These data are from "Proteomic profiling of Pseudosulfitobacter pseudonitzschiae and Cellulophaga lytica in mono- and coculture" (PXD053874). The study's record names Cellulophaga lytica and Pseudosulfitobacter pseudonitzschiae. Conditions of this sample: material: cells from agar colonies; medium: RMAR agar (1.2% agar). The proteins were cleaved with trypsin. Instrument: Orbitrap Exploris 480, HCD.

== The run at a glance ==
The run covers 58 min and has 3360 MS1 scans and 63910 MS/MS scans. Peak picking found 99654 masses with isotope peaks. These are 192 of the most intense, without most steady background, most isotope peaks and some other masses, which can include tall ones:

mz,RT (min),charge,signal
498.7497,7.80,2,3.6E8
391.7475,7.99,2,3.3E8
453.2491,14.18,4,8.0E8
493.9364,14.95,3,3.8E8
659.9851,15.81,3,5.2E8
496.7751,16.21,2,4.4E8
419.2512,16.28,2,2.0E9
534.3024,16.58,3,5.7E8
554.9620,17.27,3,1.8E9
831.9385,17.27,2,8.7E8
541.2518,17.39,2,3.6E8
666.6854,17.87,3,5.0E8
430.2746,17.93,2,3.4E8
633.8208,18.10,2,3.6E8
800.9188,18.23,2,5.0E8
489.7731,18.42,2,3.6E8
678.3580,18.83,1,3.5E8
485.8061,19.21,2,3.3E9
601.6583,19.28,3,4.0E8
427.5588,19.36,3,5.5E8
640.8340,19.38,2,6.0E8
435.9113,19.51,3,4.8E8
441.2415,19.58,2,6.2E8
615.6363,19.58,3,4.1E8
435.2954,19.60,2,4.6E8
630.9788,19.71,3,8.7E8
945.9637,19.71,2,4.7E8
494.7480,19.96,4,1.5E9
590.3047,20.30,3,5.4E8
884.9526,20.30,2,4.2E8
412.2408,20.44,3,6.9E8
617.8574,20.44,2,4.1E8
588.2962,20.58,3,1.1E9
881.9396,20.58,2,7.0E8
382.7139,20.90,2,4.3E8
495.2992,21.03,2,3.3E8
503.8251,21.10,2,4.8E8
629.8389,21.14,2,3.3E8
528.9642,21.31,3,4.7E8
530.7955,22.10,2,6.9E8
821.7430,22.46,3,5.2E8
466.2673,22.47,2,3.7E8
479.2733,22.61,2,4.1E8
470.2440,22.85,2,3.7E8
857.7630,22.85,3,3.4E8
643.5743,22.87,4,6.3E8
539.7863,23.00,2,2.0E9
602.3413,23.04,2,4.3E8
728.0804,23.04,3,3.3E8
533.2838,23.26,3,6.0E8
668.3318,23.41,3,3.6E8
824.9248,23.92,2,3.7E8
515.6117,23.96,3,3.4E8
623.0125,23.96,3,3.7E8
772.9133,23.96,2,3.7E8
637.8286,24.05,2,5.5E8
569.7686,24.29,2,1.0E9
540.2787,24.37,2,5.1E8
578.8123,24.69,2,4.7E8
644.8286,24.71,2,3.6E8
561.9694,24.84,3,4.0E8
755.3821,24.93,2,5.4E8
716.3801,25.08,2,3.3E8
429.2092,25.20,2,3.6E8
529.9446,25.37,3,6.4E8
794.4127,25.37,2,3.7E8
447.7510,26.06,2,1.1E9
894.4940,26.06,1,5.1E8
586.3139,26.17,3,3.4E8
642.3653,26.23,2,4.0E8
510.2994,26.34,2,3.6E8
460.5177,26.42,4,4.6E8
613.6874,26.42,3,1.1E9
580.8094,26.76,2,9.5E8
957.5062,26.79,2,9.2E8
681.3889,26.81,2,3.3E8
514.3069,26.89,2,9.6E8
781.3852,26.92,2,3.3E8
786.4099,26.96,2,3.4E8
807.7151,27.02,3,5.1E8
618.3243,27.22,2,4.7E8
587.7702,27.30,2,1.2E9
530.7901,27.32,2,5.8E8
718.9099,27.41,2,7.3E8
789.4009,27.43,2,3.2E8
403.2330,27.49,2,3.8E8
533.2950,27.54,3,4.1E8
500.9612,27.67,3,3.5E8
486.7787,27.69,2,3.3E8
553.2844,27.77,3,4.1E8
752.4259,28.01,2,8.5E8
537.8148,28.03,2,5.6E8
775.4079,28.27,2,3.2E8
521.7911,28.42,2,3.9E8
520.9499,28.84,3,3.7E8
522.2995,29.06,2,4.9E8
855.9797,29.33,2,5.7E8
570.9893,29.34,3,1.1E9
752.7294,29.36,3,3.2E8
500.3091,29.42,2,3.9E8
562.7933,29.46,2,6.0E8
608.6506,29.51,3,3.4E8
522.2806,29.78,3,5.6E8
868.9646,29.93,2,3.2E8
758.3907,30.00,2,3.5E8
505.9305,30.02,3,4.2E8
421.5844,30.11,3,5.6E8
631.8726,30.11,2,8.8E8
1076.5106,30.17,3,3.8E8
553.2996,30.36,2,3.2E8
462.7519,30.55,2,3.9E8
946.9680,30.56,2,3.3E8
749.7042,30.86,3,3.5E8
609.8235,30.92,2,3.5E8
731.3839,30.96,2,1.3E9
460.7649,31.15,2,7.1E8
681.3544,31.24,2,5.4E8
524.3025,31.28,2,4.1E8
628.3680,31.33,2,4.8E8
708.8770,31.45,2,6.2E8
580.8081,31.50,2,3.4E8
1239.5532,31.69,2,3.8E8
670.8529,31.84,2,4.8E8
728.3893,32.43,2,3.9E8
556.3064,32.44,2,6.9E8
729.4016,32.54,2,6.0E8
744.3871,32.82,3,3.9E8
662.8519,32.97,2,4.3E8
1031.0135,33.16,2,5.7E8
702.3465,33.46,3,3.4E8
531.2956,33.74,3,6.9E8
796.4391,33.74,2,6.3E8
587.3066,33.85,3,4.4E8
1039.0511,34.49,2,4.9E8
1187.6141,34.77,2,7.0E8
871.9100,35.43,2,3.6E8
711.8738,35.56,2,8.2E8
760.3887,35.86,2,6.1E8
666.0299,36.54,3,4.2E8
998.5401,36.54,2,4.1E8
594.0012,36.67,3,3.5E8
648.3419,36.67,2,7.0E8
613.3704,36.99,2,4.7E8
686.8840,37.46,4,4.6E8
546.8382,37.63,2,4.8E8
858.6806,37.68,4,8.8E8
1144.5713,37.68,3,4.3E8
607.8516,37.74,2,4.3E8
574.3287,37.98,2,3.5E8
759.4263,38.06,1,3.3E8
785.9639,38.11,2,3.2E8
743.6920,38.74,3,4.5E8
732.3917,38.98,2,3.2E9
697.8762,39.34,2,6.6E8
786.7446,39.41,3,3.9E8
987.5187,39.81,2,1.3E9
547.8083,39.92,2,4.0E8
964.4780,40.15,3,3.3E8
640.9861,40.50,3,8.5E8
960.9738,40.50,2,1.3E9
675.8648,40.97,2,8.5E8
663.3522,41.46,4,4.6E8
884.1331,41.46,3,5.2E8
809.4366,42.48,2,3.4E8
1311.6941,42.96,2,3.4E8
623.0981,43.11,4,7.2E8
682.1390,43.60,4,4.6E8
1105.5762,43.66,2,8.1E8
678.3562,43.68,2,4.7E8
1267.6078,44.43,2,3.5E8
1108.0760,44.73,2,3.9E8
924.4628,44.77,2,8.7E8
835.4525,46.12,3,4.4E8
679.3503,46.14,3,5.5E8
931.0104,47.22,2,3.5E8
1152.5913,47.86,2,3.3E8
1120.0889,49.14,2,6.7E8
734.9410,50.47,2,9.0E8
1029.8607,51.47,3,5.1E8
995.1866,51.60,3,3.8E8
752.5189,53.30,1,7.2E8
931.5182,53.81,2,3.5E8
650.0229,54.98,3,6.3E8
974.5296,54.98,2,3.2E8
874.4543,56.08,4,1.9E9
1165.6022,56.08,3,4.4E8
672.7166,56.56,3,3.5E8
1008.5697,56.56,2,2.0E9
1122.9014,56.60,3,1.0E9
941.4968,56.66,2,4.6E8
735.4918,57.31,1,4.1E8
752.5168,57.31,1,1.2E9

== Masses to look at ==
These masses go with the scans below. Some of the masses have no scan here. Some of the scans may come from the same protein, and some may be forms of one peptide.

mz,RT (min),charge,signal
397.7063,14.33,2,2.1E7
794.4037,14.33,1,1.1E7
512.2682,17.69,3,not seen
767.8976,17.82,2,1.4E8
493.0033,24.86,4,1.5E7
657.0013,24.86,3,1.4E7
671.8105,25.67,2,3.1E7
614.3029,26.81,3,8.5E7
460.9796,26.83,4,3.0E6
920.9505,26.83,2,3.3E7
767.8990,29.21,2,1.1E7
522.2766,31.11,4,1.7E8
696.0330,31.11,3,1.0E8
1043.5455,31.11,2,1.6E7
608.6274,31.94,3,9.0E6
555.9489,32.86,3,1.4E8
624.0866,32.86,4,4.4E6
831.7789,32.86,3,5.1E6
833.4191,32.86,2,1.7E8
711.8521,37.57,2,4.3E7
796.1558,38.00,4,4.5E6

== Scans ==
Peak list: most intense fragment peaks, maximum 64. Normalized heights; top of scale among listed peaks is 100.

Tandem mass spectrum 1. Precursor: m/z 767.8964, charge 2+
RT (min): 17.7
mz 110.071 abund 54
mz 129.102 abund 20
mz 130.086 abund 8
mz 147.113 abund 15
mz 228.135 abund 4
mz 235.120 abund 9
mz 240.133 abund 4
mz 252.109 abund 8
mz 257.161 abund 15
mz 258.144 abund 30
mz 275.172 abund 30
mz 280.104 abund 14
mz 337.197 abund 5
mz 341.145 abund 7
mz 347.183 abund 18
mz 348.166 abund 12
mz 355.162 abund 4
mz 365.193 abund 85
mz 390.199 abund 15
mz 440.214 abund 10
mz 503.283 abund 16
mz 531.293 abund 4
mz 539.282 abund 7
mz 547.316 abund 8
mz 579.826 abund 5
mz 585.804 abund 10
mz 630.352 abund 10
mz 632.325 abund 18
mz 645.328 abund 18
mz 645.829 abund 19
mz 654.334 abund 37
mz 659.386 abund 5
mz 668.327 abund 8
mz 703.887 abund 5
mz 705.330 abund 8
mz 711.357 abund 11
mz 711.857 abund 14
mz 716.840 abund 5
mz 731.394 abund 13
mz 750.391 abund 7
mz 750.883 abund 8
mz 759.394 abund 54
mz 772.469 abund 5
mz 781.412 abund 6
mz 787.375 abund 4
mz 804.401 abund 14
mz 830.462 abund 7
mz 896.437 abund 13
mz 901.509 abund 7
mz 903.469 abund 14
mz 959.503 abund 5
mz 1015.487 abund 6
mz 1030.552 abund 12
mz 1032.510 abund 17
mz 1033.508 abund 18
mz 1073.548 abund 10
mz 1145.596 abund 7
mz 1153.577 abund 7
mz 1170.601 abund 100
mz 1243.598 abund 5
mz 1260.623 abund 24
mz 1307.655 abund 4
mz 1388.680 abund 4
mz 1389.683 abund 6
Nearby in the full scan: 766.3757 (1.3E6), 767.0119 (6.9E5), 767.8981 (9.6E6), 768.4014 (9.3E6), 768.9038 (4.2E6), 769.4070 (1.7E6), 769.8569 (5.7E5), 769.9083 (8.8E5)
Fragment annotation: y_1 147.113, y_2 275.172, y_3 390.199, y_4 503.283, y_5 632.325, y_6 731.394, y_7 830.462, y_8 959.503, y_9 1073.548, y_10 1170.601, y_10(2+) 585.804, y_11 1307.655, y_11(2+) 654.334, y_12(2+) 711.357, b_2 228.135, b_3 365.193, b_6 705.330, b_7 804.401, b_8 903.469, b_9 1032.510, b_10 1145.596, b_11 1260.623, b_12 1388.680, y_1-H2O 129.102, y_1-NH3 130.086, y_2-H2O 257.161, y_2-NH3 258.144, y_10-NH3 1153.577, y_11-H2O(2+) 645.328, b_3-H2O 347.183, b_3-NH3 348.166, b_7-NH3 787.375, b_9-NH3 1015.487, b_11-NH3 1243.598, a_3 337.197, internal HP 235.120, internal NH 252.109, internal PNE 341.145, internal PNEV 440.214, internal PNEVV 539.282, internal PNEVVE 668.327, imm H 110.071, y_11-H2O(2+) isotope 645.829, y_12(2+) isotope 711.857, b_9 isotope 1033.508, b_12 isotope 1389.683
ID: INHPNEVVELDQK
Confidence in the match: almost certain, 99%
Source protein: Small ribosomal subunit protein bS1 (Celly_0178, F0RGI8)

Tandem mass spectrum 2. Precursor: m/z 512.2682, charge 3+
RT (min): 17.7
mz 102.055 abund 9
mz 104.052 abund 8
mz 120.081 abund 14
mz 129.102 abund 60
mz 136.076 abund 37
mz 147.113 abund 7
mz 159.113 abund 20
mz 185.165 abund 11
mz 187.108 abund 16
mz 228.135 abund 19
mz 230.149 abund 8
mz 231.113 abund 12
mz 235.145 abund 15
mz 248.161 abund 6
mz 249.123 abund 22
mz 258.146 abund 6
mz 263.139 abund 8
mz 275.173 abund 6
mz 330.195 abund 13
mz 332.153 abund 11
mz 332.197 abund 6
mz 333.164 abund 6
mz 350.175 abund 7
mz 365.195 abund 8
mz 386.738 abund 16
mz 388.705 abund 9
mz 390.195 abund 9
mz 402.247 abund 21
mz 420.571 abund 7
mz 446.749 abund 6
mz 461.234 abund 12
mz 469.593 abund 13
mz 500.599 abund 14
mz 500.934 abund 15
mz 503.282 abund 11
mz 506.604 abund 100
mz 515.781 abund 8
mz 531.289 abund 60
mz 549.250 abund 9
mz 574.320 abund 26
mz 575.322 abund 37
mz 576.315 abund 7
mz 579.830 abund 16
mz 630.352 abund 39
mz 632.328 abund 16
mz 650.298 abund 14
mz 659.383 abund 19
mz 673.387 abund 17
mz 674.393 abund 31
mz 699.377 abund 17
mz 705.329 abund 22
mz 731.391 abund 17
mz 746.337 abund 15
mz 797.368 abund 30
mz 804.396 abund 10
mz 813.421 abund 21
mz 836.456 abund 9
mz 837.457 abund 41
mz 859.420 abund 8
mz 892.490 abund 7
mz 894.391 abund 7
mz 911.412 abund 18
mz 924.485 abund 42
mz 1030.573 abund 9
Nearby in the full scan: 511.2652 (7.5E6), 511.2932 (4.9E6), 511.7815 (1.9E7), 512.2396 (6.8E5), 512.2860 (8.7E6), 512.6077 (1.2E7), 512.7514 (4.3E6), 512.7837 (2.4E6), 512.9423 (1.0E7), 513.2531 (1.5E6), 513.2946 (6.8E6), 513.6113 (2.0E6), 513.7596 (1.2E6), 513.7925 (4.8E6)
Same neutral mass as scan 1, in a different charge state and at about the same time. Recurring here: scan 1's b_6, b_7, y_1, y_2, y_3, y_4, y_5 and y_6.
Fragment annotation: y_1 147.113, y_2 275.173, y_3 390.195, y_4 503.282, y_5 632.328, y_6 731.391, b_2 228.135, b_3 365.195, b_6 705.329, b_7 804.396, y_1-H2O 129.102, y_2-NH3 258.146, y_7-NH3 813.421, imm E 102.055
ID: INHPNEVVELDQK
Confidence in the match: highly likely, 90%
Source protein: Small ribosomal subunit protein bS1 (Celly_0178, F0RGI8)
Likely also present: VSYVIEQGK (2+), giving b_2 187.108, y_4 461.234, y_5 574.320, y_6 673.387, y_7 836.456

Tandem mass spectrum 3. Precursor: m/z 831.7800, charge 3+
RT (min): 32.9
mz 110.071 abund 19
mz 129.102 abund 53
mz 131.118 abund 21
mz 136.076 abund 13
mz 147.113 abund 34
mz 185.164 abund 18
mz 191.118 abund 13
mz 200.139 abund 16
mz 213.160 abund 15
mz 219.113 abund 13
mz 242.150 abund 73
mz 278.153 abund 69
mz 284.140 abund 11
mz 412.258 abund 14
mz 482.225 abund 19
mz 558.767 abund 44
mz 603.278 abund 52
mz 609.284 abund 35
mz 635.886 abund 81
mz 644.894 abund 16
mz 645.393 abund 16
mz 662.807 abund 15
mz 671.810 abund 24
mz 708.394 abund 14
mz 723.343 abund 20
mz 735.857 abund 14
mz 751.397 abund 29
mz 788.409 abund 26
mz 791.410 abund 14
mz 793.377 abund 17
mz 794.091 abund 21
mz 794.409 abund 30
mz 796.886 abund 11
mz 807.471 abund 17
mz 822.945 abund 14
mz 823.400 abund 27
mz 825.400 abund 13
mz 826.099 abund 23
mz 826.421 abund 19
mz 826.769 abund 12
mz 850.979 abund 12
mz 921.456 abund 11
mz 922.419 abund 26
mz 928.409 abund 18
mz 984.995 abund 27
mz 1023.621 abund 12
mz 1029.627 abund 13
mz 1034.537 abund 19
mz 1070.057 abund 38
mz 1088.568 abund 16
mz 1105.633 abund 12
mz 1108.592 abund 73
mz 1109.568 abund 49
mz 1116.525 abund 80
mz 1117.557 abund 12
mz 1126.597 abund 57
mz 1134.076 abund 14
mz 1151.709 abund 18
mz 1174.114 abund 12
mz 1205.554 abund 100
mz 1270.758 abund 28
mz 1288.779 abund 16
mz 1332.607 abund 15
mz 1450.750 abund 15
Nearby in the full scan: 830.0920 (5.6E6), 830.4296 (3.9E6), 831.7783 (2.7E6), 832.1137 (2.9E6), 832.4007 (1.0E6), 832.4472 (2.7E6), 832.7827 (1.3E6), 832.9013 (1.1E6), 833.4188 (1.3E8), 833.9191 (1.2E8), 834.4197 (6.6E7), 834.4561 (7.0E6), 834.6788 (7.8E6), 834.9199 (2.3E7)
Fragment annotation: y_1 147.113, y_2 278.153, y_7 793.377, y_8 922.419, y_10 1205.554, y_10(2+) 603.278, y_11(2+) 671.810, y_12(2+) 735.857, y_16(2+) 984.995, y_18(2+) 1070.057, y_19(2+) 1126.597, y_19(3+) 751.397, b_2 242.150, b_4 412.258, b_9 1023.621, b_10 1151.709, b_11 1288.779, b_11(2+) 644.894, b_14(2+) 850.979, b_19(2+) 1108.592, b_20(2+) 1174.114, y_1-H2O 129.102, y_11-H2O(2+) 662.807, b_11-H2O 1270.758, b_11-H2O(2+) 635.886, parent-NH3(3+) 826.099, internal PW 284.140, imm H 110.071, b_11(2+) isotope 645.393
ID: IQLGLKQLEKHPWEALSEDMK
Confidence in the match: almost certain, 99%
Source protein: Small ribosomal subunit protein bS1 (Celly_0178, F0RGI8)

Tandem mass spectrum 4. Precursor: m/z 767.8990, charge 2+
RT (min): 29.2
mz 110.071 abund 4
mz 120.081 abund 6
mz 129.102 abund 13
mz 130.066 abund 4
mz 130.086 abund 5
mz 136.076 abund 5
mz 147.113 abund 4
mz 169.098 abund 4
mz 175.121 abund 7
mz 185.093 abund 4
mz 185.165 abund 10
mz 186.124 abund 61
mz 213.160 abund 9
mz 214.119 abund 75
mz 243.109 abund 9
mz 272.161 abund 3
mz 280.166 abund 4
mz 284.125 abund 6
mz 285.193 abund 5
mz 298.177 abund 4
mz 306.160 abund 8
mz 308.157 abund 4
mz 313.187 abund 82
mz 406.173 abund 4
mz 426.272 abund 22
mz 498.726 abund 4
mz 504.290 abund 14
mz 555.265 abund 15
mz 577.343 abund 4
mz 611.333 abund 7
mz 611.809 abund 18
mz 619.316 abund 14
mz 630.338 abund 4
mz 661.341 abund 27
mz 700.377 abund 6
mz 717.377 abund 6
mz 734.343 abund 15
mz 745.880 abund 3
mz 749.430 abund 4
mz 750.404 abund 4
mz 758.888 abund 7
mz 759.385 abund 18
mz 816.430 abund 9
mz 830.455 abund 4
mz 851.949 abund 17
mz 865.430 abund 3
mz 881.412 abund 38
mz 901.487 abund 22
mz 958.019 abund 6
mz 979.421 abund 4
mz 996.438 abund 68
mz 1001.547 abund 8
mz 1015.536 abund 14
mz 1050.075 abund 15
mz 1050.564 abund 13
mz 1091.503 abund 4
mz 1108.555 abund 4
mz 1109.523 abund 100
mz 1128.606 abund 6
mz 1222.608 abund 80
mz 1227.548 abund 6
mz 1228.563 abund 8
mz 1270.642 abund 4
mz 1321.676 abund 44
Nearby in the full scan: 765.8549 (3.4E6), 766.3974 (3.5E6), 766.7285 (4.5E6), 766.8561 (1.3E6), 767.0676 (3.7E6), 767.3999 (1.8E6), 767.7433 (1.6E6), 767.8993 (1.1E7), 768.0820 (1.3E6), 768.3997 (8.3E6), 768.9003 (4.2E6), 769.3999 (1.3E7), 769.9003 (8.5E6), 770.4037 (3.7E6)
Fragment annotation: y_1 175.121, y_4 504.290, y_5 619.316, y_6 734.343, y_7 881.412, y_8 996.438, y_8(2+) 498.726, y_9 1109.523, y_9(2+) 555.265, y_10 1222.608, y_10(2+) 611.809, y_11 1321.676, y_11(2+) 661.341, b_2 214.119, b_3 313.187, b_4 426.272, y_8-NH3 979.421, y_9-H2O 1091.503, a_2 186.124, a_3 285.193, parent-H2O(2+) 758.888, parent-NH3(2+) 759.385, internal VI-CO 185.165, internal VI 213.160, imm F 120.081
ID: NVVILDFDDNKSR
Confidence in the match: almost certain, 99%
Source protein: Small ribosomal subunit protein bS1 (Celly_0178, F0RGI8)

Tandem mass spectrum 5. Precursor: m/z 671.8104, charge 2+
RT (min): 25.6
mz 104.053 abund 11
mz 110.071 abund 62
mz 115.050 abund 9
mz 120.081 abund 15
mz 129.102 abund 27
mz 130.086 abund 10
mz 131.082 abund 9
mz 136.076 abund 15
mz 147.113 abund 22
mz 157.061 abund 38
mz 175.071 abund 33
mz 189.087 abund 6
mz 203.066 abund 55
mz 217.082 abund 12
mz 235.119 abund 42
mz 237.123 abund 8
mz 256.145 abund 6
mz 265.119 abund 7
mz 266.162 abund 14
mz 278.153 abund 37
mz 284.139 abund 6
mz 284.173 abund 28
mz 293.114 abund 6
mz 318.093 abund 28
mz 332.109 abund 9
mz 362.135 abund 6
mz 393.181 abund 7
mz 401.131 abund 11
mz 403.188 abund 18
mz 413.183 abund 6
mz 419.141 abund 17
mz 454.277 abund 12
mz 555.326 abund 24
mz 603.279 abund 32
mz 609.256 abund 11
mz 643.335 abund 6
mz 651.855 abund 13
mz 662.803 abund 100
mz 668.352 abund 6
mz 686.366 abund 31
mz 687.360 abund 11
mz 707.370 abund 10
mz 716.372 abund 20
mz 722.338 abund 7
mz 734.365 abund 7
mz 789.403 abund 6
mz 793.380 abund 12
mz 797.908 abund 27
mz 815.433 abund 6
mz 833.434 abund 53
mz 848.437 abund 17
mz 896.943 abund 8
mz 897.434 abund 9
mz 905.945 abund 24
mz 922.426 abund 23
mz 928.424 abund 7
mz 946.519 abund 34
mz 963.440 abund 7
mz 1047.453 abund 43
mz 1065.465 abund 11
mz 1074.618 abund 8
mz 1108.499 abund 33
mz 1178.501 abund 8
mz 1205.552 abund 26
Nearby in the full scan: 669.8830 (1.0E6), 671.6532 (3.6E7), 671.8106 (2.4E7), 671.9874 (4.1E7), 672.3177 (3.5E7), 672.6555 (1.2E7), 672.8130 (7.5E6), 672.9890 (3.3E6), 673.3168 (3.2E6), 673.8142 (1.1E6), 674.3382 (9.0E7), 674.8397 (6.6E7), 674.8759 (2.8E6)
Compared with scan 3, the neutral mass is about 1150.71 Da lighter. Shared peaks include scan 3's y_1, y_2, y_7, y_8, y_10 and y_10(2+).
Fragment annotation: y_1 147.113, y_2 278.153, y_3 393.181, y_5 609.256, y_6 722.338, y_7 793.380, y_8 922.426, y_9 1108.499, y_10 1205.552, y_10(2+) 603.279, b_2 235.119, b_6 734.365, b_9 1065.465, y_1-H2O 129.102, y_1-NH3 130.086, b_3-H2O 403.188, b_9-H2O 1047.453, b_10-H2O 1178.501, parent-H2O(2+) 662.803, internal SE-CO 189.087, internal SE 217.082, internal PW-CO 256.145, internal PW 284.139, internal SED 332.109, internal PWE 413.183, imm M 104.053, imm H 110.071
ID: HPWEALSEDMK
Confidence in the match: almost certain, 99%
Source protein: Small ribosomal subunit protein bS1 (Celly_0178, F0RGI8)
Likely also present: SDDTYENNKLFMTGLHK (3+), giving b_2 203.066, y_2 284.173, b_3 318.093, b_4 419.141, y_4 454.277, y_5 555.326, y_6 686.366, y_7 833.434, y_8 946.519, y_9 1074.618

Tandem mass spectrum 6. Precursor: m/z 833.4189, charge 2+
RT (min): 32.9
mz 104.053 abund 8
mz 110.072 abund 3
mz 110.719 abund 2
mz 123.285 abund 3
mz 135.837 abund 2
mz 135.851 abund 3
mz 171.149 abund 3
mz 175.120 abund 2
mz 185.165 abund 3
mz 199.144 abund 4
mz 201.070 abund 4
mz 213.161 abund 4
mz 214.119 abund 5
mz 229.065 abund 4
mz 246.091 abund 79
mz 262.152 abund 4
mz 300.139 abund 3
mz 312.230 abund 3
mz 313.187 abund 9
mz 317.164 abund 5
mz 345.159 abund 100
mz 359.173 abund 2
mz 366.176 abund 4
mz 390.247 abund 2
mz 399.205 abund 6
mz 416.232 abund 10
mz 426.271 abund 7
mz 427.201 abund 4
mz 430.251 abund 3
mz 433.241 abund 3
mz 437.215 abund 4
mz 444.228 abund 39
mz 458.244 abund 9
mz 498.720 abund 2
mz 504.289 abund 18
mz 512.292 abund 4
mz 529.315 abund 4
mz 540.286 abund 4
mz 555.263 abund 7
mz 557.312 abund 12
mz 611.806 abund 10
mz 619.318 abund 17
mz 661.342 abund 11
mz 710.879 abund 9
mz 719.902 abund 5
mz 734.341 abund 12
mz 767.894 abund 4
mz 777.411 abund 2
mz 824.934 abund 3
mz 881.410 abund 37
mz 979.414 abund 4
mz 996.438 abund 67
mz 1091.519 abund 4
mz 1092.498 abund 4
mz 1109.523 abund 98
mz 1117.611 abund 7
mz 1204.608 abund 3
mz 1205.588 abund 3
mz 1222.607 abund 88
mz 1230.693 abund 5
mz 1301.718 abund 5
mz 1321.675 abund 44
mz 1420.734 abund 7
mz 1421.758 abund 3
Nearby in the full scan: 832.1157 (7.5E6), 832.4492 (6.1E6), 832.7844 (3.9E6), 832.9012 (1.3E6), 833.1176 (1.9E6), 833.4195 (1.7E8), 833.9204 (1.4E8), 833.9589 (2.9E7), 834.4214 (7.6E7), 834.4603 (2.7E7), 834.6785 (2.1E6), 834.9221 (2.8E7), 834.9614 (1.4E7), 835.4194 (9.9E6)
Against scan 4, this peptide measures about 131.04 Da heavier. The peaks in common include scan 4's y_8, y_8(2+), y_9, y_9(2+), y_10, y_10(2+), y_11 and y_11(2+). Moved by the same mass: scan 4's b_2 to 345.159 (b_3 here), b_3 to 444.228 (b_4 here), b_4 to 557.312 (b_5 here).
Fragment annotation: y_1 175.120, y_2 262.152, y_3 390.247, y_4 504.289, y_5 619.318, y_6 734.341, y_7 881.410, y_8 996.438, y_8(2+) 498.720, y_9 1109.523, y_9(2+) 555.263, y_10 1222.607, y_10(2+) 611.806, y_11 1321.675, y_11(2+) 661.342, y_12 1420.734, y_12(2+) 710.879, y_13(2+) 767.894, b_2 246.091, b_3 345.159, b_4 444.228, b_5 557.312, y_8-NH3 979.414, y_9-H2O 1091.519, y_9-NH3 1092.498, y_10-NH3 1205.588, b_2-NH3 229.065, b_4-NH3 427.201, b_5-NH3 540.286, a_3 317.164, a_4 416.232, a_5 529.315, internal VV-CO 171.149, internal VI-CO 185.165, internal VV 199.144, internal VI 213.161, internal NV 214.119, internal VVI 312.230, internal NVV 313.187, internal NVVI 426.271, imm M 104.053
ID: MNVVILDFDDNKSR
Confidence in the match: almost certain, 99%
Source protein: Small ribosomal subunit protein bS1 (Celly_0178, F0RGI8)

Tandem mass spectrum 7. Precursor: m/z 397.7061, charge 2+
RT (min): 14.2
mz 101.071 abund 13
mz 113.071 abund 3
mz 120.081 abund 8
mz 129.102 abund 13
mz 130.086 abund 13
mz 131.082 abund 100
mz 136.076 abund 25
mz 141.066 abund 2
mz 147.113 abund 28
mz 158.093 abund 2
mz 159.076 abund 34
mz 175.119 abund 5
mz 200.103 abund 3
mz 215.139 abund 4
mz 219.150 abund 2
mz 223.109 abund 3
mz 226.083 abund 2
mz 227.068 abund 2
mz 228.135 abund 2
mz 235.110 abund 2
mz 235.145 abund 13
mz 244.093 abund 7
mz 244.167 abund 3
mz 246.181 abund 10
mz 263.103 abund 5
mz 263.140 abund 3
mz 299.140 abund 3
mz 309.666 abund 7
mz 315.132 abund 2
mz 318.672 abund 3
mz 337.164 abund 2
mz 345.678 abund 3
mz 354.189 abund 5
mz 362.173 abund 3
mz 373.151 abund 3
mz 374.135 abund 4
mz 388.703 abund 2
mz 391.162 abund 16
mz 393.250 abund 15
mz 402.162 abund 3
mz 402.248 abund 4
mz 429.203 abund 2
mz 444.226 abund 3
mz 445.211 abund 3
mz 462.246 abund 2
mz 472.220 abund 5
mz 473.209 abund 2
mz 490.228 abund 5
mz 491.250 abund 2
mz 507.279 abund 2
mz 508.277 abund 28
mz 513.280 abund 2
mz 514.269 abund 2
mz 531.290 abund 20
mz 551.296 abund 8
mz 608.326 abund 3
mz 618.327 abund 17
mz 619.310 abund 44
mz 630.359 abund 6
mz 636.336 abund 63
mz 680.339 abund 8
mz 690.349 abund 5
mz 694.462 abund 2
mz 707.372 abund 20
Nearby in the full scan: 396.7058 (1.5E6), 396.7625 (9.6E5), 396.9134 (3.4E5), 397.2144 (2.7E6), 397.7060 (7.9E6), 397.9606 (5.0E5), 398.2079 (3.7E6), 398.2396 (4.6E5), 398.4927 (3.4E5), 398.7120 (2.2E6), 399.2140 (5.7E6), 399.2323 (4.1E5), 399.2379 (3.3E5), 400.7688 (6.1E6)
Fragment annotation: y_1 147.113, y_2 246.181, y_3 393.250, y_4 508.277, y_5 636.336, y_5(2+) 318.672, y_6 707.372, y_6(2+) 354.189, b_2 159.076, b_4 402.162, y_1-H2O 129.102, y_1-NH3 130.086, y_4-NH3 491.250, y_5-H2O 618.327, y_5-NH3 619.310, y_5-H2O(2+) 309.666, y_6-NH3 690.349, y_6-NH3(2+) 345.678, b_2-H2O 141.066, a_2 131.082, parent-H2O(2+) 388.703, internal AQ 200.103, internal DF-CO 235.110, internal QD 244.093, internal DF 263.103, internal AQD 315.132, internal DFV 362.173, internal QDF 391.162, internal QDFV 490.228, imm Q 101.071, imm F 120.081
ID: SAQDFVK
Confidence in the match: almost certain, 99%
Source protein: Small ribosomal subunit protein bS1 (Celly_0178, F0RGI8)

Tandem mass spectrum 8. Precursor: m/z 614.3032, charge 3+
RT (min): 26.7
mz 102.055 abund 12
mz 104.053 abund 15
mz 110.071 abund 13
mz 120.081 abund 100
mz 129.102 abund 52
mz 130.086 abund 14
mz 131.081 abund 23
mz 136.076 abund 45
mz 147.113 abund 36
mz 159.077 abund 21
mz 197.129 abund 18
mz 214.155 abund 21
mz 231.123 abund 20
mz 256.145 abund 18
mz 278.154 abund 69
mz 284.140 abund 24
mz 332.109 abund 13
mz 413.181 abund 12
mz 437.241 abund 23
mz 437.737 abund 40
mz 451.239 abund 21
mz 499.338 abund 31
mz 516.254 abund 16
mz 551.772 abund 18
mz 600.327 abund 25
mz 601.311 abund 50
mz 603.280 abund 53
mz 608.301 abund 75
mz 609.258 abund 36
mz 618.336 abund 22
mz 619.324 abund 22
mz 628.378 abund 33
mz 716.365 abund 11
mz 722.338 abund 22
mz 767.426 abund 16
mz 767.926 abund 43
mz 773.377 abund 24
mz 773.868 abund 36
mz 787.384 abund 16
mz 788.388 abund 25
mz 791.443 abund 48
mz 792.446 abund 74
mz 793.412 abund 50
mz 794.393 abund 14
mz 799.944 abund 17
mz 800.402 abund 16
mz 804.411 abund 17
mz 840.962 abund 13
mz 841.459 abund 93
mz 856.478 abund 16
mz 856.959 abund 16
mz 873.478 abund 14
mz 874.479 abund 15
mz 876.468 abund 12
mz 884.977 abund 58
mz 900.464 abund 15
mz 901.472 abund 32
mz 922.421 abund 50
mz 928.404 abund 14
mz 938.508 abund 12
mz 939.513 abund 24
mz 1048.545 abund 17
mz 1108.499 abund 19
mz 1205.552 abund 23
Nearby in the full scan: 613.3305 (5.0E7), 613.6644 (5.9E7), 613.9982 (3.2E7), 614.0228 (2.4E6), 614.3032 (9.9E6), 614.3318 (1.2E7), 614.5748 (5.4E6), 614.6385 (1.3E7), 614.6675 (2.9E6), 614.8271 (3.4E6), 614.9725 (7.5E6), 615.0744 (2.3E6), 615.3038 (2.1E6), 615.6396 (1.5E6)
Relative to scan 5, this peptide measures about 498.28 Da heavier. The peaks in common include scan 5's y_1, y_2, y_5, y_6, y_8, y_9, y_10 and y_10(2+).
Fragment annotation: y_1 147.113, y_2 278.154, y_5 609.258, y_6 722.338, y_8 922.421, y_9 1108.499, y_10 1205.552, y_10(2+) 603.280, y_1-H2O 129.102, y_1-NH3 130.086, b_5-H2O 618.336, b_5-NH3 619.324, b_7-H2O 901.472, b_7-H2O(2+) 451.239, b_8-NH3(2+) 516.254, b_9-NH3(2+) 551.772, b_13-H2O(2+) 773.377, b_13-NH3(2+) 773.868, a_2 214.155, parent-H2O(3+) 608.301, internal SED 332.109, internal PWE 413.181, imm E 102.055, imm M 104.053, imm H 110.071
ID: QLEKHPWEALSEDMK
Confidence in the match: almost certain, 99%
Source protein: Small ribosomal subunit protein bS1 (Celly_0178, F0RGI8)
Likely also present: ASFNRPNLFYEVRPK (3+), giving b_2 159.077, y_4 499.338, y_5 628.378, b_7 787.384, y_6 791.443, b_8 900.464, y_7 938.508

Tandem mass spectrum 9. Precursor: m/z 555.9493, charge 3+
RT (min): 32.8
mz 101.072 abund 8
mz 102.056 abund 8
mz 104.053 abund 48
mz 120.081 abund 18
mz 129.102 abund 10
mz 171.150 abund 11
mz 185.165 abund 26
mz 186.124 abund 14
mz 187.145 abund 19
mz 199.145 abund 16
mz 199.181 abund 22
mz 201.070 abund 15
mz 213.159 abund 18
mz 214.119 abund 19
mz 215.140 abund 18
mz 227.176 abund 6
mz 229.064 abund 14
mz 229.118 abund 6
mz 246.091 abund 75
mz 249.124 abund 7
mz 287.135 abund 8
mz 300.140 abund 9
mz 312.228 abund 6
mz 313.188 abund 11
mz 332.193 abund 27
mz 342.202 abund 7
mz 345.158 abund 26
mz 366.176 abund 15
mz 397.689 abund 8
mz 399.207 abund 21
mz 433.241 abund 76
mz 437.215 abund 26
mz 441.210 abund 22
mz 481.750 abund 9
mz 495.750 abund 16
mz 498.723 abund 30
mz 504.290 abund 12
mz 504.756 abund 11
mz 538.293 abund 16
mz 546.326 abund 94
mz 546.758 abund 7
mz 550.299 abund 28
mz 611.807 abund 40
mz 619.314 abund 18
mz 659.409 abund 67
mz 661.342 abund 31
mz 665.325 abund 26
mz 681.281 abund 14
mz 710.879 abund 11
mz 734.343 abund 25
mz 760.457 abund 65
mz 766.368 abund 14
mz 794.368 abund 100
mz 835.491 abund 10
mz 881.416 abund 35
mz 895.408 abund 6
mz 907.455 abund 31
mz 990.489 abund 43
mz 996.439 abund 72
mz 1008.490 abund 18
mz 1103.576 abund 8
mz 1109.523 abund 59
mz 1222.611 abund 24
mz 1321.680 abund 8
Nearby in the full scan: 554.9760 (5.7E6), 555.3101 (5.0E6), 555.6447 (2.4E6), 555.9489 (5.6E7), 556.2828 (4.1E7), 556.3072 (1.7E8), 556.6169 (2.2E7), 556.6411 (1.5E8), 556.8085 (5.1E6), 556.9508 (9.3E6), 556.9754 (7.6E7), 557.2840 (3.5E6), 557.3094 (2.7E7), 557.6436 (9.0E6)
Same neutral mass as scan 6, in a different charge state and at about the same time. Shared peaks include that scan's y_8, y_8(2+), y_9, y_10, y_10(2+), y_11, y_11(2+) and y_12(2+).
Fragment annotation: y_4 504.290, y_5 619.314, y_6 734.343, y_7 881.416, y_7(2+) 441.210, y_8 996.439, y_8(2+) 498.723, y_9 1109.523, y_10 1222.611, y_10(2+) 611.807, y_11 1321.680, y_11(2+) 661.342, y_12(2+) 710.879, b_2 246.091, b_3 345.158, y_9-NH3(2+) 546.758, b_2-NH3 229.064, internal VVI 312.228, internal NVV 313.188, internal ILD 342.202, imm M 104.053, imm F 120.081
ID: MNVVILDFDDNKSR
Confidence in the match: almost certain, 99%
Source protein: Small ribosomal subunit protein bS1 (Celly_0178, F0RGI8)

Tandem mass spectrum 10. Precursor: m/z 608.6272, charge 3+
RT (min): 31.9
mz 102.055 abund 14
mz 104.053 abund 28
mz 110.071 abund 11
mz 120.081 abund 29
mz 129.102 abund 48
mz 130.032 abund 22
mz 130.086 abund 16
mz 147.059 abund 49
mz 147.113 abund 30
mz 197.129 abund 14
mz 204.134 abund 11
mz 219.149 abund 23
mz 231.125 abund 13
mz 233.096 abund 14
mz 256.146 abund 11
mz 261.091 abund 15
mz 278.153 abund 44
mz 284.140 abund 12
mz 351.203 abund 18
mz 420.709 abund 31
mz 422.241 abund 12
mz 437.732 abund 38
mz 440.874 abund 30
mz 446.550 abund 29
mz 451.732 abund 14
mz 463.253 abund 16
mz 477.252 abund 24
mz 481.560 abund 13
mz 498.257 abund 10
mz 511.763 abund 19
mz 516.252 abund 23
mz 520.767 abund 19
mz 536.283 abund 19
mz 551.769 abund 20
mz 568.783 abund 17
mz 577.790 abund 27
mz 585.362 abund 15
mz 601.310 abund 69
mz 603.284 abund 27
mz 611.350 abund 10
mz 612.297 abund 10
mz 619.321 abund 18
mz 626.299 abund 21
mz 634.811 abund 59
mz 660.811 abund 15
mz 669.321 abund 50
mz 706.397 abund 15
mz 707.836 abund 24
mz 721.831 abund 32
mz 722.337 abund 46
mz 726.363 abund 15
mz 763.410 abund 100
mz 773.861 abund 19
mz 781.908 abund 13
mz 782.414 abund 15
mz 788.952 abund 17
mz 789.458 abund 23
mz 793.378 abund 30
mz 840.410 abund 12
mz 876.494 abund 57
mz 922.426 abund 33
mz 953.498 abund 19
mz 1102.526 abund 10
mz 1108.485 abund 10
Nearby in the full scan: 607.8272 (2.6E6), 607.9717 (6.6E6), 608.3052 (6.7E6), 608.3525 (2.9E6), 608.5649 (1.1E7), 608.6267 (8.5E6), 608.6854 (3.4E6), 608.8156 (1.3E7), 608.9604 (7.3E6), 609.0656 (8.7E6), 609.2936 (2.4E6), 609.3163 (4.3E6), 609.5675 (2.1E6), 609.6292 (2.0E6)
Against scan 8, the neutral mass is about 17.03 Da lighter. Recurring here: scan 8's y_1, y_2, y_6, y_8, y_9 and y_10(2+).
Fragment annotation: y_1 147.113, y_2 278.153, y_6 722.337, y_7 793.378, y_8 922.426, y_9 1108.485, y_10(2+) 603.284, b_5 619.321, b_7(2+) 451.732, b_8(2+) 516.252, b_9 1102.526, b_9(2+) 551.769, b_13(2+) 773.861, y_1-H2O 129.102, y_1-NH3 130.086, b_5-H2O 601.310, b_12-NH3(2+) 707.836, a_2 197.129, imm E 102.055, imm M 104.053, imm H 110.071
ID: (pyro)-QLEKHPWEALSEDMK
Confidence in the match: almost certain, 99%
Source protein: Small ribosomal subunit protein bS1 (Celly_0178, F0RGI8)

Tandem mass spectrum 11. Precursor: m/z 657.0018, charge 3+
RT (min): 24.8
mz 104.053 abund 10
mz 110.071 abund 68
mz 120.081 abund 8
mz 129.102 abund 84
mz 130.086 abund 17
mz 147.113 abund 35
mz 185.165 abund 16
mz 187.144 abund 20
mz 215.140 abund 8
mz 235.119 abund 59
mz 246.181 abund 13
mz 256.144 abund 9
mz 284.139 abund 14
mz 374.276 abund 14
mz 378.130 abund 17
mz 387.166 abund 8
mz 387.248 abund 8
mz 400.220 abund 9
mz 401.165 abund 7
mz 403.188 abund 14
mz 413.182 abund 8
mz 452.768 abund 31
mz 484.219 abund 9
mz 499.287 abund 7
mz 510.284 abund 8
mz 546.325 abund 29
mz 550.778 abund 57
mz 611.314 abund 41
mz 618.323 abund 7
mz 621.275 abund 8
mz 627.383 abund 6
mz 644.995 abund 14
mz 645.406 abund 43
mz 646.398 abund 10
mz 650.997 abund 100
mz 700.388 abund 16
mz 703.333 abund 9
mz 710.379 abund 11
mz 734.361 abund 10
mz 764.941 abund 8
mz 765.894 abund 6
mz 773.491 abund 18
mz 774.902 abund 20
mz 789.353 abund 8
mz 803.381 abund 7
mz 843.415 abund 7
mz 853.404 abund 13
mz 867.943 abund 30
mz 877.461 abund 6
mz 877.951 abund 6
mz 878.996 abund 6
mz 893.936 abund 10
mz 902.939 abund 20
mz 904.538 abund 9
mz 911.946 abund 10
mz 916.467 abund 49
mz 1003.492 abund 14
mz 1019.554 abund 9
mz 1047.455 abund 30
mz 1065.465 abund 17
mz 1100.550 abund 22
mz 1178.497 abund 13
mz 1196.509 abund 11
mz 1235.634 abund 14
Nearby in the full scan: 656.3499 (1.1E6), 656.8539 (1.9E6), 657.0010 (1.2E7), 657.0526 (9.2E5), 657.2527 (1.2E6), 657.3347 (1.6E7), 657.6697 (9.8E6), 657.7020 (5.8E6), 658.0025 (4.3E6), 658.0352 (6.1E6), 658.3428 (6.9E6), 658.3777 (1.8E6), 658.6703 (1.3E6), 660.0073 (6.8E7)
Relative to scan 5, the neutral mass is about 626.38 Da heavier. The peaks in common include scan 5's b_2, b_6, b_9 and y_1. Shifted by that mass, divided by the ion's charge: scan 5's y_2 to 904.538 (y_8 here), y_3 to 1019.554 (y_9 here), y_5 to 1235.634 (y_11 here), y_10(2+) to 916.467 (y_16(2+) here).
Fragment annotation: y_1 147.113, y_2 246.181, y_3 374.276, y_5 546.325, y_7 773.491, y_7(2+) 387.248, y_8 904.538, y_8(2+) 452.768, y_9 1019.554, y_9(2+) 510.284, y_11 1235.634, y_11(2+) 618.323, y_13(2+) 710.379, y_14(2+) 774.902, y_15(2+) 867.943, y_16(2+) 916.467, y_16(3+) 611.314, b_2 235.119, b_5 621.275, b_6 734.361, b_9 1065.465, b_10 1196.509, b_16(2+) 911.946, y_1-H2O 129.102, y_1-NH3 130.086, y_6-H2O 627.383, y_14-H2O(2+) 765.894, b_3-H2O 403.188, b_7-H2O 803.381, b_9-H2O 1047.455, b_10-H2O 1178.497, b_12-H2O(2+) 703.333, b_14-H2O(2+) 789.353, b_15-H2O(2+) 853.404, b_16-H2O(2+) 902.939, parent-H2O(3+) 650.997, internal PW-CO 256.144, internal PW 284.139, internal WEA 387.166, internal KVGD 400.220, internal PWE 413.182, internal PWEA 484.219, imm M 104.053, imm H 110.071
ID: HPWEALSEDMKVGDKVK
Confidence in the match: almost certain, 99%
Source protein: Small ribosomal subunit protein bS1 (Celly_0178, F0RGI8)

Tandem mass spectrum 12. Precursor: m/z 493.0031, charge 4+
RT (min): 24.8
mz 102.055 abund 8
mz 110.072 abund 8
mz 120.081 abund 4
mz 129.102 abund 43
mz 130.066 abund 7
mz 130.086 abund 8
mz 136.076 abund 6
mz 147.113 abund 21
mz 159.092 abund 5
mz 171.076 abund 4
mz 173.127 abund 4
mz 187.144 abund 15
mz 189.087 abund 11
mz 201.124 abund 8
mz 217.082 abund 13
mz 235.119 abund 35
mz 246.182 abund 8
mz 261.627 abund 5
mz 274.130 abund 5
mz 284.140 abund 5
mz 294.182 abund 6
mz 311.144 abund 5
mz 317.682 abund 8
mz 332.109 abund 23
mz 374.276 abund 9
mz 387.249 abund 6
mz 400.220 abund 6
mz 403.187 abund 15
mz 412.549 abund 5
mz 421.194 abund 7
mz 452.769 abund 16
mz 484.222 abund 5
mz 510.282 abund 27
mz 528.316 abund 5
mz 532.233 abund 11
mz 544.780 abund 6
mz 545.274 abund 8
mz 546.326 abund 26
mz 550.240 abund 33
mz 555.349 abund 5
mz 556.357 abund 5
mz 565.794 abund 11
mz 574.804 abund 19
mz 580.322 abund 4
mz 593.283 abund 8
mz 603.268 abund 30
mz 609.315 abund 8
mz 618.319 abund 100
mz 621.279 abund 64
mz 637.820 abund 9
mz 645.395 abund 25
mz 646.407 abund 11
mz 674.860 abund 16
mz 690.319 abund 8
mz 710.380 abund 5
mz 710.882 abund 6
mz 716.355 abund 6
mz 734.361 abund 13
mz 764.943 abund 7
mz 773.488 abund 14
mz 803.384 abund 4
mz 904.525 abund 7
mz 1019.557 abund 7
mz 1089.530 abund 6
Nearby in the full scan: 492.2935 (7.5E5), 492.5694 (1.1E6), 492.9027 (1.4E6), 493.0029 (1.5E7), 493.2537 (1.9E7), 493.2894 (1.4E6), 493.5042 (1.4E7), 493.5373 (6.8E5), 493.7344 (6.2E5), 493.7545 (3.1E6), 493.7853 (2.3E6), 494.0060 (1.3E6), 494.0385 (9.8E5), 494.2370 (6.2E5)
Same neutral mass as scan 11, in a different charge state and at about the same time. Recurring here: scan 11's y_7, y_7(2+), y_8, y_8(2+), y_9, y_9(2+), y_11(2+) and y_13(2+).
Fragment annotation: y_1 147.113, y_2 246.182, y_3 374.276, y_5 546.326, y_6 645.395, y_7 773.488, y_7(2+) 387.249, y_8 904.525, y_8(2+) 452.769, y_9 1019.557, y_9(2+) 510.282, y_10(2+) 574.804, y_11(2+) 618.319, y_11(3+) 412.549, y_12(2+) 674.860, y_13(2+) 710.380, b_2 235.119, b_3 421.194, b_4 550.240, b_5 621.279, b_5(2+) 311.144, b_6 734.361, y_1-H2O 129.102, y_1-NH3 130.086, y_5-H2O 528.316, y_10-H2O(2+) 565.794, y_11-H2O(2+) 609.315, b_3-H2O 403.187, b_4-H2O 532.233, b_5-H2O 603.268, b_6-H2O 716.355, b_7-H2O 803.384, a_5 593.283, internal LS-CO 173.127, internal SE-CO 189.087, internal LS 201.124, internal SE 217.082, internal PW 284.140, internal SED 332.109, internal KVGD 400.220, internal PWEA 484.222, imm E 102.055, imm H 110.072, imm W 159.092, y_13(2+) isotope 710.882
ID: HPWEALSEDMKVGDKVK
Confidence in the match: almost certain, 99%
Source protein: Small ribosomal subunit protein bS1 (Celly_0178, F0RGI8)

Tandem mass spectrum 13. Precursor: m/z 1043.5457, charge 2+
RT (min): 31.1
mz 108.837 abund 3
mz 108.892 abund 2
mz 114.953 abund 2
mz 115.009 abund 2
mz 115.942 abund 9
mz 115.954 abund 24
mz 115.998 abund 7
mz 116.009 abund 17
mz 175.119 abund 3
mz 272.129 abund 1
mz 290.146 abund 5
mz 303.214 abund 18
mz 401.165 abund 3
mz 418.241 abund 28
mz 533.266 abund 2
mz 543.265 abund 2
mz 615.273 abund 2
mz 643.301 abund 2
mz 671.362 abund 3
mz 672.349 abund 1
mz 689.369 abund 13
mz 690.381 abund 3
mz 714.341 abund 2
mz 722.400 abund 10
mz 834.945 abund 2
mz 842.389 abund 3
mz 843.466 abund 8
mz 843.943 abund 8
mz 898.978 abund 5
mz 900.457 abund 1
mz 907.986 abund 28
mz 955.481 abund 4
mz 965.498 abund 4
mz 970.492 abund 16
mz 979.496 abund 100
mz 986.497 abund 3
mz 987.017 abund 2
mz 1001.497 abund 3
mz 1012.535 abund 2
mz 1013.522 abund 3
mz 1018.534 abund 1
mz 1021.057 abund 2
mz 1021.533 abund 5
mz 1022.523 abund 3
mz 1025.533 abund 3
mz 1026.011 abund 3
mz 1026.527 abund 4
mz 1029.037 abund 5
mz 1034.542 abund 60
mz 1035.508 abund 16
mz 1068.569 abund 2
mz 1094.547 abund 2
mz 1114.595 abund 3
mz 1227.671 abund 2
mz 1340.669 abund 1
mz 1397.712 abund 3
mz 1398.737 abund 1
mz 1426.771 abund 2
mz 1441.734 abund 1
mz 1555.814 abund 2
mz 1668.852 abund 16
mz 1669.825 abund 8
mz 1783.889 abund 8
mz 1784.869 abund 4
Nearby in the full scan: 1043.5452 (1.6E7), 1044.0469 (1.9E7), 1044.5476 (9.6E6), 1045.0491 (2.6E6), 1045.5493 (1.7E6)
Fragment annotation: y_2 303.214, y_3 418.241, y_4 533.266, y_5 689.369, y_8 1018.534, y_12(2+) 722.400, y_14(2+) 843.466, y_15(2+) 907.986, y_16(2+) 965.498, b_3 272.129, b_4 401.165, b_6 643.301, b_7 714.341, b_8 842.389, b_9 955.481, b_10 1068.569, b_13 1397.712, b_15 1668.852, b_16 1783.889, b_17(2+) 970.492, y_5-H2O 671.362, y_5-NH3 672.349, y_7-NH3 900.457, y_8-NH3 1001.497, y_9-NH3 1114.595, y_10-NH3 1227.671, y_12-NH3 1426.771, y_13-NH3 1555.814, y_14-NH3(2+) 834.945, y_15-H2O(2+) 898.978, parent-H2O(2+) 1034.542, internal RDDR 543.265
ID: VGDEIEAQILTLDRDDRK
Confidence in the match: almost certain, 99%
Source protein: Small ribosomal subunit protein bS1 (Celly_0178, F0RGI8)

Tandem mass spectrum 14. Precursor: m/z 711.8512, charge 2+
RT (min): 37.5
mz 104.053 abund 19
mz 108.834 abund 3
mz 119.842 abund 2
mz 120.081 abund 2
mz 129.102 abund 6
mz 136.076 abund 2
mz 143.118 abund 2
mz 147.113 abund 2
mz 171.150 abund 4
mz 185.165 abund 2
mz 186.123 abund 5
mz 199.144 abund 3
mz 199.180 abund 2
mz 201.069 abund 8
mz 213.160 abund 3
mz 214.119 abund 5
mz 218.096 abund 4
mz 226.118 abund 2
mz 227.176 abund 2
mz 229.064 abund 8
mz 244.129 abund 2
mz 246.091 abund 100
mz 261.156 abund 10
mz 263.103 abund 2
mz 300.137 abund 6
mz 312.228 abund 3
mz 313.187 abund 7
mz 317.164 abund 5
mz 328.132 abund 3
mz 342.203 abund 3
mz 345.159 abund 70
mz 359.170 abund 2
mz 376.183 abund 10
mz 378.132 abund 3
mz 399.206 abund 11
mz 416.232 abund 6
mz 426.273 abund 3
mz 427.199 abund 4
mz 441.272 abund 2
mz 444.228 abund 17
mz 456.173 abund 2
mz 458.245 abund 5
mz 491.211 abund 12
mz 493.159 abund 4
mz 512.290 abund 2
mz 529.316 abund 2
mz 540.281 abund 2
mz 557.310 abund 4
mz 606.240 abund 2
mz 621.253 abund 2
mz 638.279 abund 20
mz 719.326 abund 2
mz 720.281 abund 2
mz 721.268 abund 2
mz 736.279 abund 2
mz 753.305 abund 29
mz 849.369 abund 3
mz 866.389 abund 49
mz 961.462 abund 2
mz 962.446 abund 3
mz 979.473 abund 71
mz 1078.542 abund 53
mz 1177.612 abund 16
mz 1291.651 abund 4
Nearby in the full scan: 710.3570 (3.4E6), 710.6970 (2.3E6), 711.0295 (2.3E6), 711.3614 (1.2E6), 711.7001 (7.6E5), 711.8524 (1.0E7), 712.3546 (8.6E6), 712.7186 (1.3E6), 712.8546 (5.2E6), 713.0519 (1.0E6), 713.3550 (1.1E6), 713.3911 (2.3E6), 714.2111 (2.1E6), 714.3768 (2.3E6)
Relative to scan 6, the neutral mass is about 243.14 Da lighter. Recurring here: that scan's b_2, b_3, b_4 and b_5. Shifted by that mass: scan 6's y_3 to 147.113 (y_1 here), y_4 to 261.156 (y_2 here), y_5 to 376.183 (y_3 here), y_6 to 491.211 (y_4 here), y_7 to 638.279 (y_5 here).
Fragment annotation: y_1 147.113, y_2 261.156, y_3 376.183, y_4 491.211, y_5 638.279, y_6 753.305, y_7 866.389, y_8 979.473, y_9 1078.542, y_10 1177.612, y_11 1291.651, b_2 246.091, b_3 345.159, b_4 444.228, b_5 557.310, y_1-H2O 129.102, y_2-NH3 244.129, y_5-NH3 621.253, y_6-NH3 736.279, y_7-NH3 849.369, y_8-H2O 961.462, y_8-NH3 962.446, b_2-NH3 229.064, b_3-NH3 328.132, b_4-NH3 427.199, b_5-NH3 540.281, a_2 218.096, a_3 317.164, a_4 416.232, a_5 529.316, internal VV-CO 171.150, internal VI-CO 185.165, internal NV-CO 186.123, internal VV 199.144, internal IL-CO 199.180, internal VI 213.160, internal NV 214.119, internal IL 227.176, internal DF 263.103, internal VVI 312.228, internal NVV 313.187, internal ILD 342.203, internal DFD 378.132, internal NVVI 426.273, internal VILD 441.272, internal DFDD 493.159, imm M 104.053, imm F 120.081
ID: MNVVILDFDDNK
Confidence in the match: almost certain, 99%
Source protein: Small ribosomal subunit protein bS1 (Celly_0178, F0RGI8)

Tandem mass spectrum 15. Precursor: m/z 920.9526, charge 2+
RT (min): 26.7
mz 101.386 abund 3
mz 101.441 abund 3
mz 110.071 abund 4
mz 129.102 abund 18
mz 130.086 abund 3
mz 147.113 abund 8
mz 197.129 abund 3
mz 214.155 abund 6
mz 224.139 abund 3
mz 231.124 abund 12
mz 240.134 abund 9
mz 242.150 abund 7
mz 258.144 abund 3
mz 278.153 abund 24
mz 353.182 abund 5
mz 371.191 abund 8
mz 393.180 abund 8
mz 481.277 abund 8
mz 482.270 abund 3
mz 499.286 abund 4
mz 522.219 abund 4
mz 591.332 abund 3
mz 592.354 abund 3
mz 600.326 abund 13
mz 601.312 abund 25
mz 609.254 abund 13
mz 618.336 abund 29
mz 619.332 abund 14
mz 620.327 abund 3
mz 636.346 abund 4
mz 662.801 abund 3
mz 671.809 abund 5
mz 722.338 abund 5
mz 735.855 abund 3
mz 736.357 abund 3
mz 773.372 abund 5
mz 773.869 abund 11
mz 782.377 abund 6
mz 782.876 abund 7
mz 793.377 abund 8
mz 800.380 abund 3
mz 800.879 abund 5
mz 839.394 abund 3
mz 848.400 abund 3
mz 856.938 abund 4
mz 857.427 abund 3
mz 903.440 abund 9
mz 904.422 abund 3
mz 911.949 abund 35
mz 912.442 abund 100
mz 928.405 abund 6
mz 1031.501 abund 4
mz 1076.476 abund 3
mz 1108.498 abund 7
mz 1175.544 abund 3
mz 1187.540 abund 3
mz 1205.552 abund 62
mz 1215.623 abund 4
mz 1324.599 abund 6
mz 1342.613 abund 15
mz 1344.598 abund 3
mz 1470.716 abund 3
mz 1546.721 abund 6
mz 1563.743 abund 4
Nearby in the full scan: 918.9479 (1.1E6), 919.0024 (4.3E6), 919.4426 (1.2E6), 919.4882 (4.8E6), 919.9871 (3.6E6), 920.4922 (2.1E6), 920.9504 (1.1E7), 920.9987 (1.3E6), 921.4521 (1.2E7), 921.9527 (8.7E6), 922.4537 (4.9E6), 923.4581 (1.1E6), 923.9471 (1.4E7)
Same neutral mass as scan 8, in a different charge state and at about the same time. The peaks in common include that scan's y_1, y_2, y_5, y_6, y_9 and y_10.
Fragment annotation: y_1 147.113, y_2 278.153, y_3 393.180, y_4 522.219, y_5 609.254, y_6 722.338, y_7 793.377, y_9 1108.498, y_10 1205.552, y_11 1342.613, y_11(2+) 671.809, y_12 1470.716, y_12(2+) 735.855, y_13(2+) 800.380, b_2 242.150, b_3 371.191, b_4 499.286, b_5 636.346, b_13 1563.743, b_13(2+) 782.377, y_1-H2O 129.102, y_1-NH3 130.086, y_10-H2O 1187.540, y_11-H2O 1324.599, y_11-H2O(2+) 662.801, y_14-NH3(2+) 848.400, b_2-H2O 224.139, b_3-H2O 353.182, b_4-H2O 481.277, b_5-H2O 618.336, b_8-NH3 1031.501, b_10-NH3 1215.623, b_13-NH3 1546.721, b_13-H2O(2+) 773.372, b_13-NH3(2+) 773.869, a_2 214.155, parent-H2O(2+) 911.949, parent-NH3(2+) 912.442, internal EK-H2O 240.134, internal EK 258.144, imm H 110.071, y_12(2+) isotope 736.357, b_13(2+) isotope 782.876, y_13(2+) isotope 800.879
ID: QLEKHPWEALSEDMK
Confidence in the match: almost certain, 99%
Source protein: Small ribosomal subunit protein bS1 (Celly_0178, F0RGI8)

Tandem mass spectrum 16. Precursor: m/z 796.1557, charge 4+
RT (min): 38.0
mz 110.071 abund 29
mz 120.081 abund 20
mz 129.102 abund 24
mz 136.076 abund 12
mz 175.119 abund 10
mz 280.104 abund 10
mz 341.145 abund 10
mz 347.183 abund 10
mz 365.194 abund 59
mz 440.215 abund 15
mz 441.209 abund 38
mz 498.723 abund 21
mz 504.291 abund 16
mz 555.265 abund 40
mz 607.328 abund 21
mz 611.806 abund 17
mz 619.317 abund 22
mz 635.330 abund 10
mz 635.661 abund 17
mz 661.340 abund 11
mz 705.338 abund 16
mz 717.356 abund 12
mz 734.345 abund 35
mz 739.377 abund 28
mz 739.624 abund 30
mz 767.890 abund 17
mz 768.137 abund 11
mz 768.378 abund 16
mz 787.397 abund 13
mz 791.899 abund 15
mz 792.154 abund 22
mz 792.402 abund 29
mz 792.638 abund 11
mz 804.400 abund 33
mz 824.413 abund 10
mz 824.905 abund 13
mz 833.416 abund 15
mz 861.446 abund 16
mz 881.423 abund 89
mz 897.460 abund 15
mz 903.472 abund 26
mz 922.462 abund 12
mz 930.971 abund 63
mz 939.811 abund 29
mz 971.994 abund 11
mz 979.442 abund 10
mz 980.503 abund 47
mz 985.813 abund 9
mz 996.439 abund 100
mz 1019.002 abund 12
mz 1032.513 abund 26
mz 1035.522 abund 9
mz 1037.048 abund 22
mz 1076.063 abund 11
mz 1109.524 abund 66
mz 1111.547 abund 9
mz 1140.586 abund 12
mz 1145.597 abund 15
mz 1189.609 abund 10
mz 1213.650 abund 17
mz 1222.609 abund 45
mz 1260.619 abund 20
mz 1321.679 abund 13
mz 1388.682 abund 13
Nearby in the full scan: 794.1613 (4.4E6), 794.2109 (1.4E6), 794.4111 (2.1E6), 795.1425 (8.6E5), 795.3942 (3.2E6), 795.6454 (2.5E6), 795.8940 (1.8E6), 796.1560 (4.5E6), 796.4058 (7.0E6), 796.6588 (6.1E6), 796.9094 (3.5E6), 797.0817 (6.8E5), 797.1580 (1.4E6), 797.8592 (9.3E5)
Compared with scan 9, this peptide measures about 1515.77 Da heavier. Recurring here: that scan's y_7(2+), y_8, y_8(2+), y_9, y_10, y_10(2+), y_11 and y_11(2+).
Fragment annotation: y_1 175.119, y_4 504.291, y_5 619.317, y_6 734.345, y_7 881.423, y_7(2+) 441.209, y_8 996.439, y_8(2+) 498.723, y_9 1109.524, y_9(2+) 555.265, y_10 1222.609, y_10(2+) 611.806, y_11 1321.679, y_11(2+) 661.340, y_13(2+) 767.890, y_14(2+) 833.416, y_15(2+) 897.460, y_17(2+) 1019.002, y_20(2+) 1189.609, y_24(3+) 939.811, y_25(4+) 739.377, b_3 365.194, b_6 705.338, b_7 804.400, b_8 903.472, b_9 1032.513, b_10 1145.597, b_11 1260.619, b_12 1388.682, b_14(2+) 824.413, b_16(2+) 930.971, b_17(2+) 980.503, b_18(2+) 1037.048, y_14-NH3(2+) 824.905, b_3-H2O 347.183, b_16-NH3(2+) 922.462, b_17-NH3(2+) 971.994, parent-NH3(4+) 791.899, internal PNE 341.145, internal PNEV 440.215, imm H 110.071, imm F 120.081, y_25(4+) isotope 739.624, parent-NH3(4+) isotope 792.154, parent-NH3(4+) 2nd isotope 792.402
ID: INHPNEVVELDQKMNVVILDFDDNKSR
Confidence in the match: almost certain, 99%
Source protein: Small ribosomal subunit protein bS1 (Celly_0178, F0RGI8)

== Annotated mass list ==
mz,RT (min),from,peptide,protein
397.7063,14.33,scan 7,SAQDFVK,Small ribosomal subunit protein bS1 (F0RGI8)
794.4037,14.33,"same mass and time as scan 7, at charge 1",SAQDFVK,Small ribosomal subunit protein bS1 (F0RGI8)
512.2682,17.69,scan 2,INHPNEVVELDQK,Small ribosomal subunit protein bS1 (F0RGI8)
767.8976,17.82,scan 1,INHPNEVVELDQK,Small ribosomal subunit protein bS1 (F0RGI8)
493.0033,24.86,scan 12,HPWEALSEDMKVGDKVK,Small ribosomal subunit protein bS1 (F0RGI8)
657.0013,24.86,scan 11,HPWEALSEDMKVGDKVK,Small ribosomal subunit protein bS1 (F0RGI8)
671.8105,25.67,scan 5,HPWEALSEDMK,Small ribosomal subunit protein bS1 (F0RGI8)
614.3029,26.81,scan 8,QLEKHPWEALSEDMK,Small ribosomal subunit protein bS1 (F0RGI8)
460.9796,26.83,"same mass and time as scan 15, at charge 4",QLEKHPWEALSEDMK,Small ribosomal subunit protein bS1 (F0RGI8)
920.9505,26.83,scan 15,QLEKHPWEALSEDMK,Small ribosomal subunit protein bS1 (F0RGI8)
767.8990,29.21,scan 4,NVVILDFDDNKSR,Small ribosomal subunit protein bS1 (F0RGI8)
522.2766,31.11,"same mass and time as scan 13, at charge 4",VGDEIEAQILTLDRDDRK,Small ribosomal subunit protein bS1 (F0RGI8)
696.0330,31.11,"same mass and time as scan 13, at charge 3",VGDEIEAQILTLDRDDRK,Small ribosomal subunit protein bS1 (F0RGI8)
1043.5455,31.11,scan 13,VGDEIEAQILTLDRDDRK,Small ribosomal subunit protein bS1 (F0RGI8)
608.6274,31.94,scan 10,(pyro)-QLEKHPWEALSEDMK,Small ribosomal subunit protein bS1 (F0RGI8)
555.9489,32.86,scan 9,MNVVILDFDDNKSR,Small ribosomal subunit protein bS1 (F0RGI8)
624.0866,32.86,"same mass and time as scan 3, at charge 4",IQLGLKQLEKHPWEALSEDMK,Small ribosomal subunit protein bS1 (F0RGI8)
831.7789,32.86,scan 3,IQLGLKQLEKHPWEALSEDMK,Small ribosomal subunit protein bS1 (F0RGI8)
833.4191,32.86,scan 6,MNVVILDFDDNKSR,Small ribosomal subunit protein bS1 (F0RGI8)
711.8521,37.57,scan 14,MNVVILDFDDNK,Small ribosomal subunit protein bS1 (F0RGI8)
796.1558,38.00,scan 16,INHPNEVVELDQKMNVVILDFDDNKSR,Small ribosomal subunit protein bS1 (F0RGI8)

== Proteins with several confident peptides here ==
- Scans 1, 2, 3, 4, 5, 6, 7, 8, 9, 10, 11, 12, 13, 14, 15 and 16: 11 peptides of Small ribosomal subunit protein bS1 (Celly_0178, F0RGI8). These scans cover residues 273-326 and 362-386 of its 610 residues.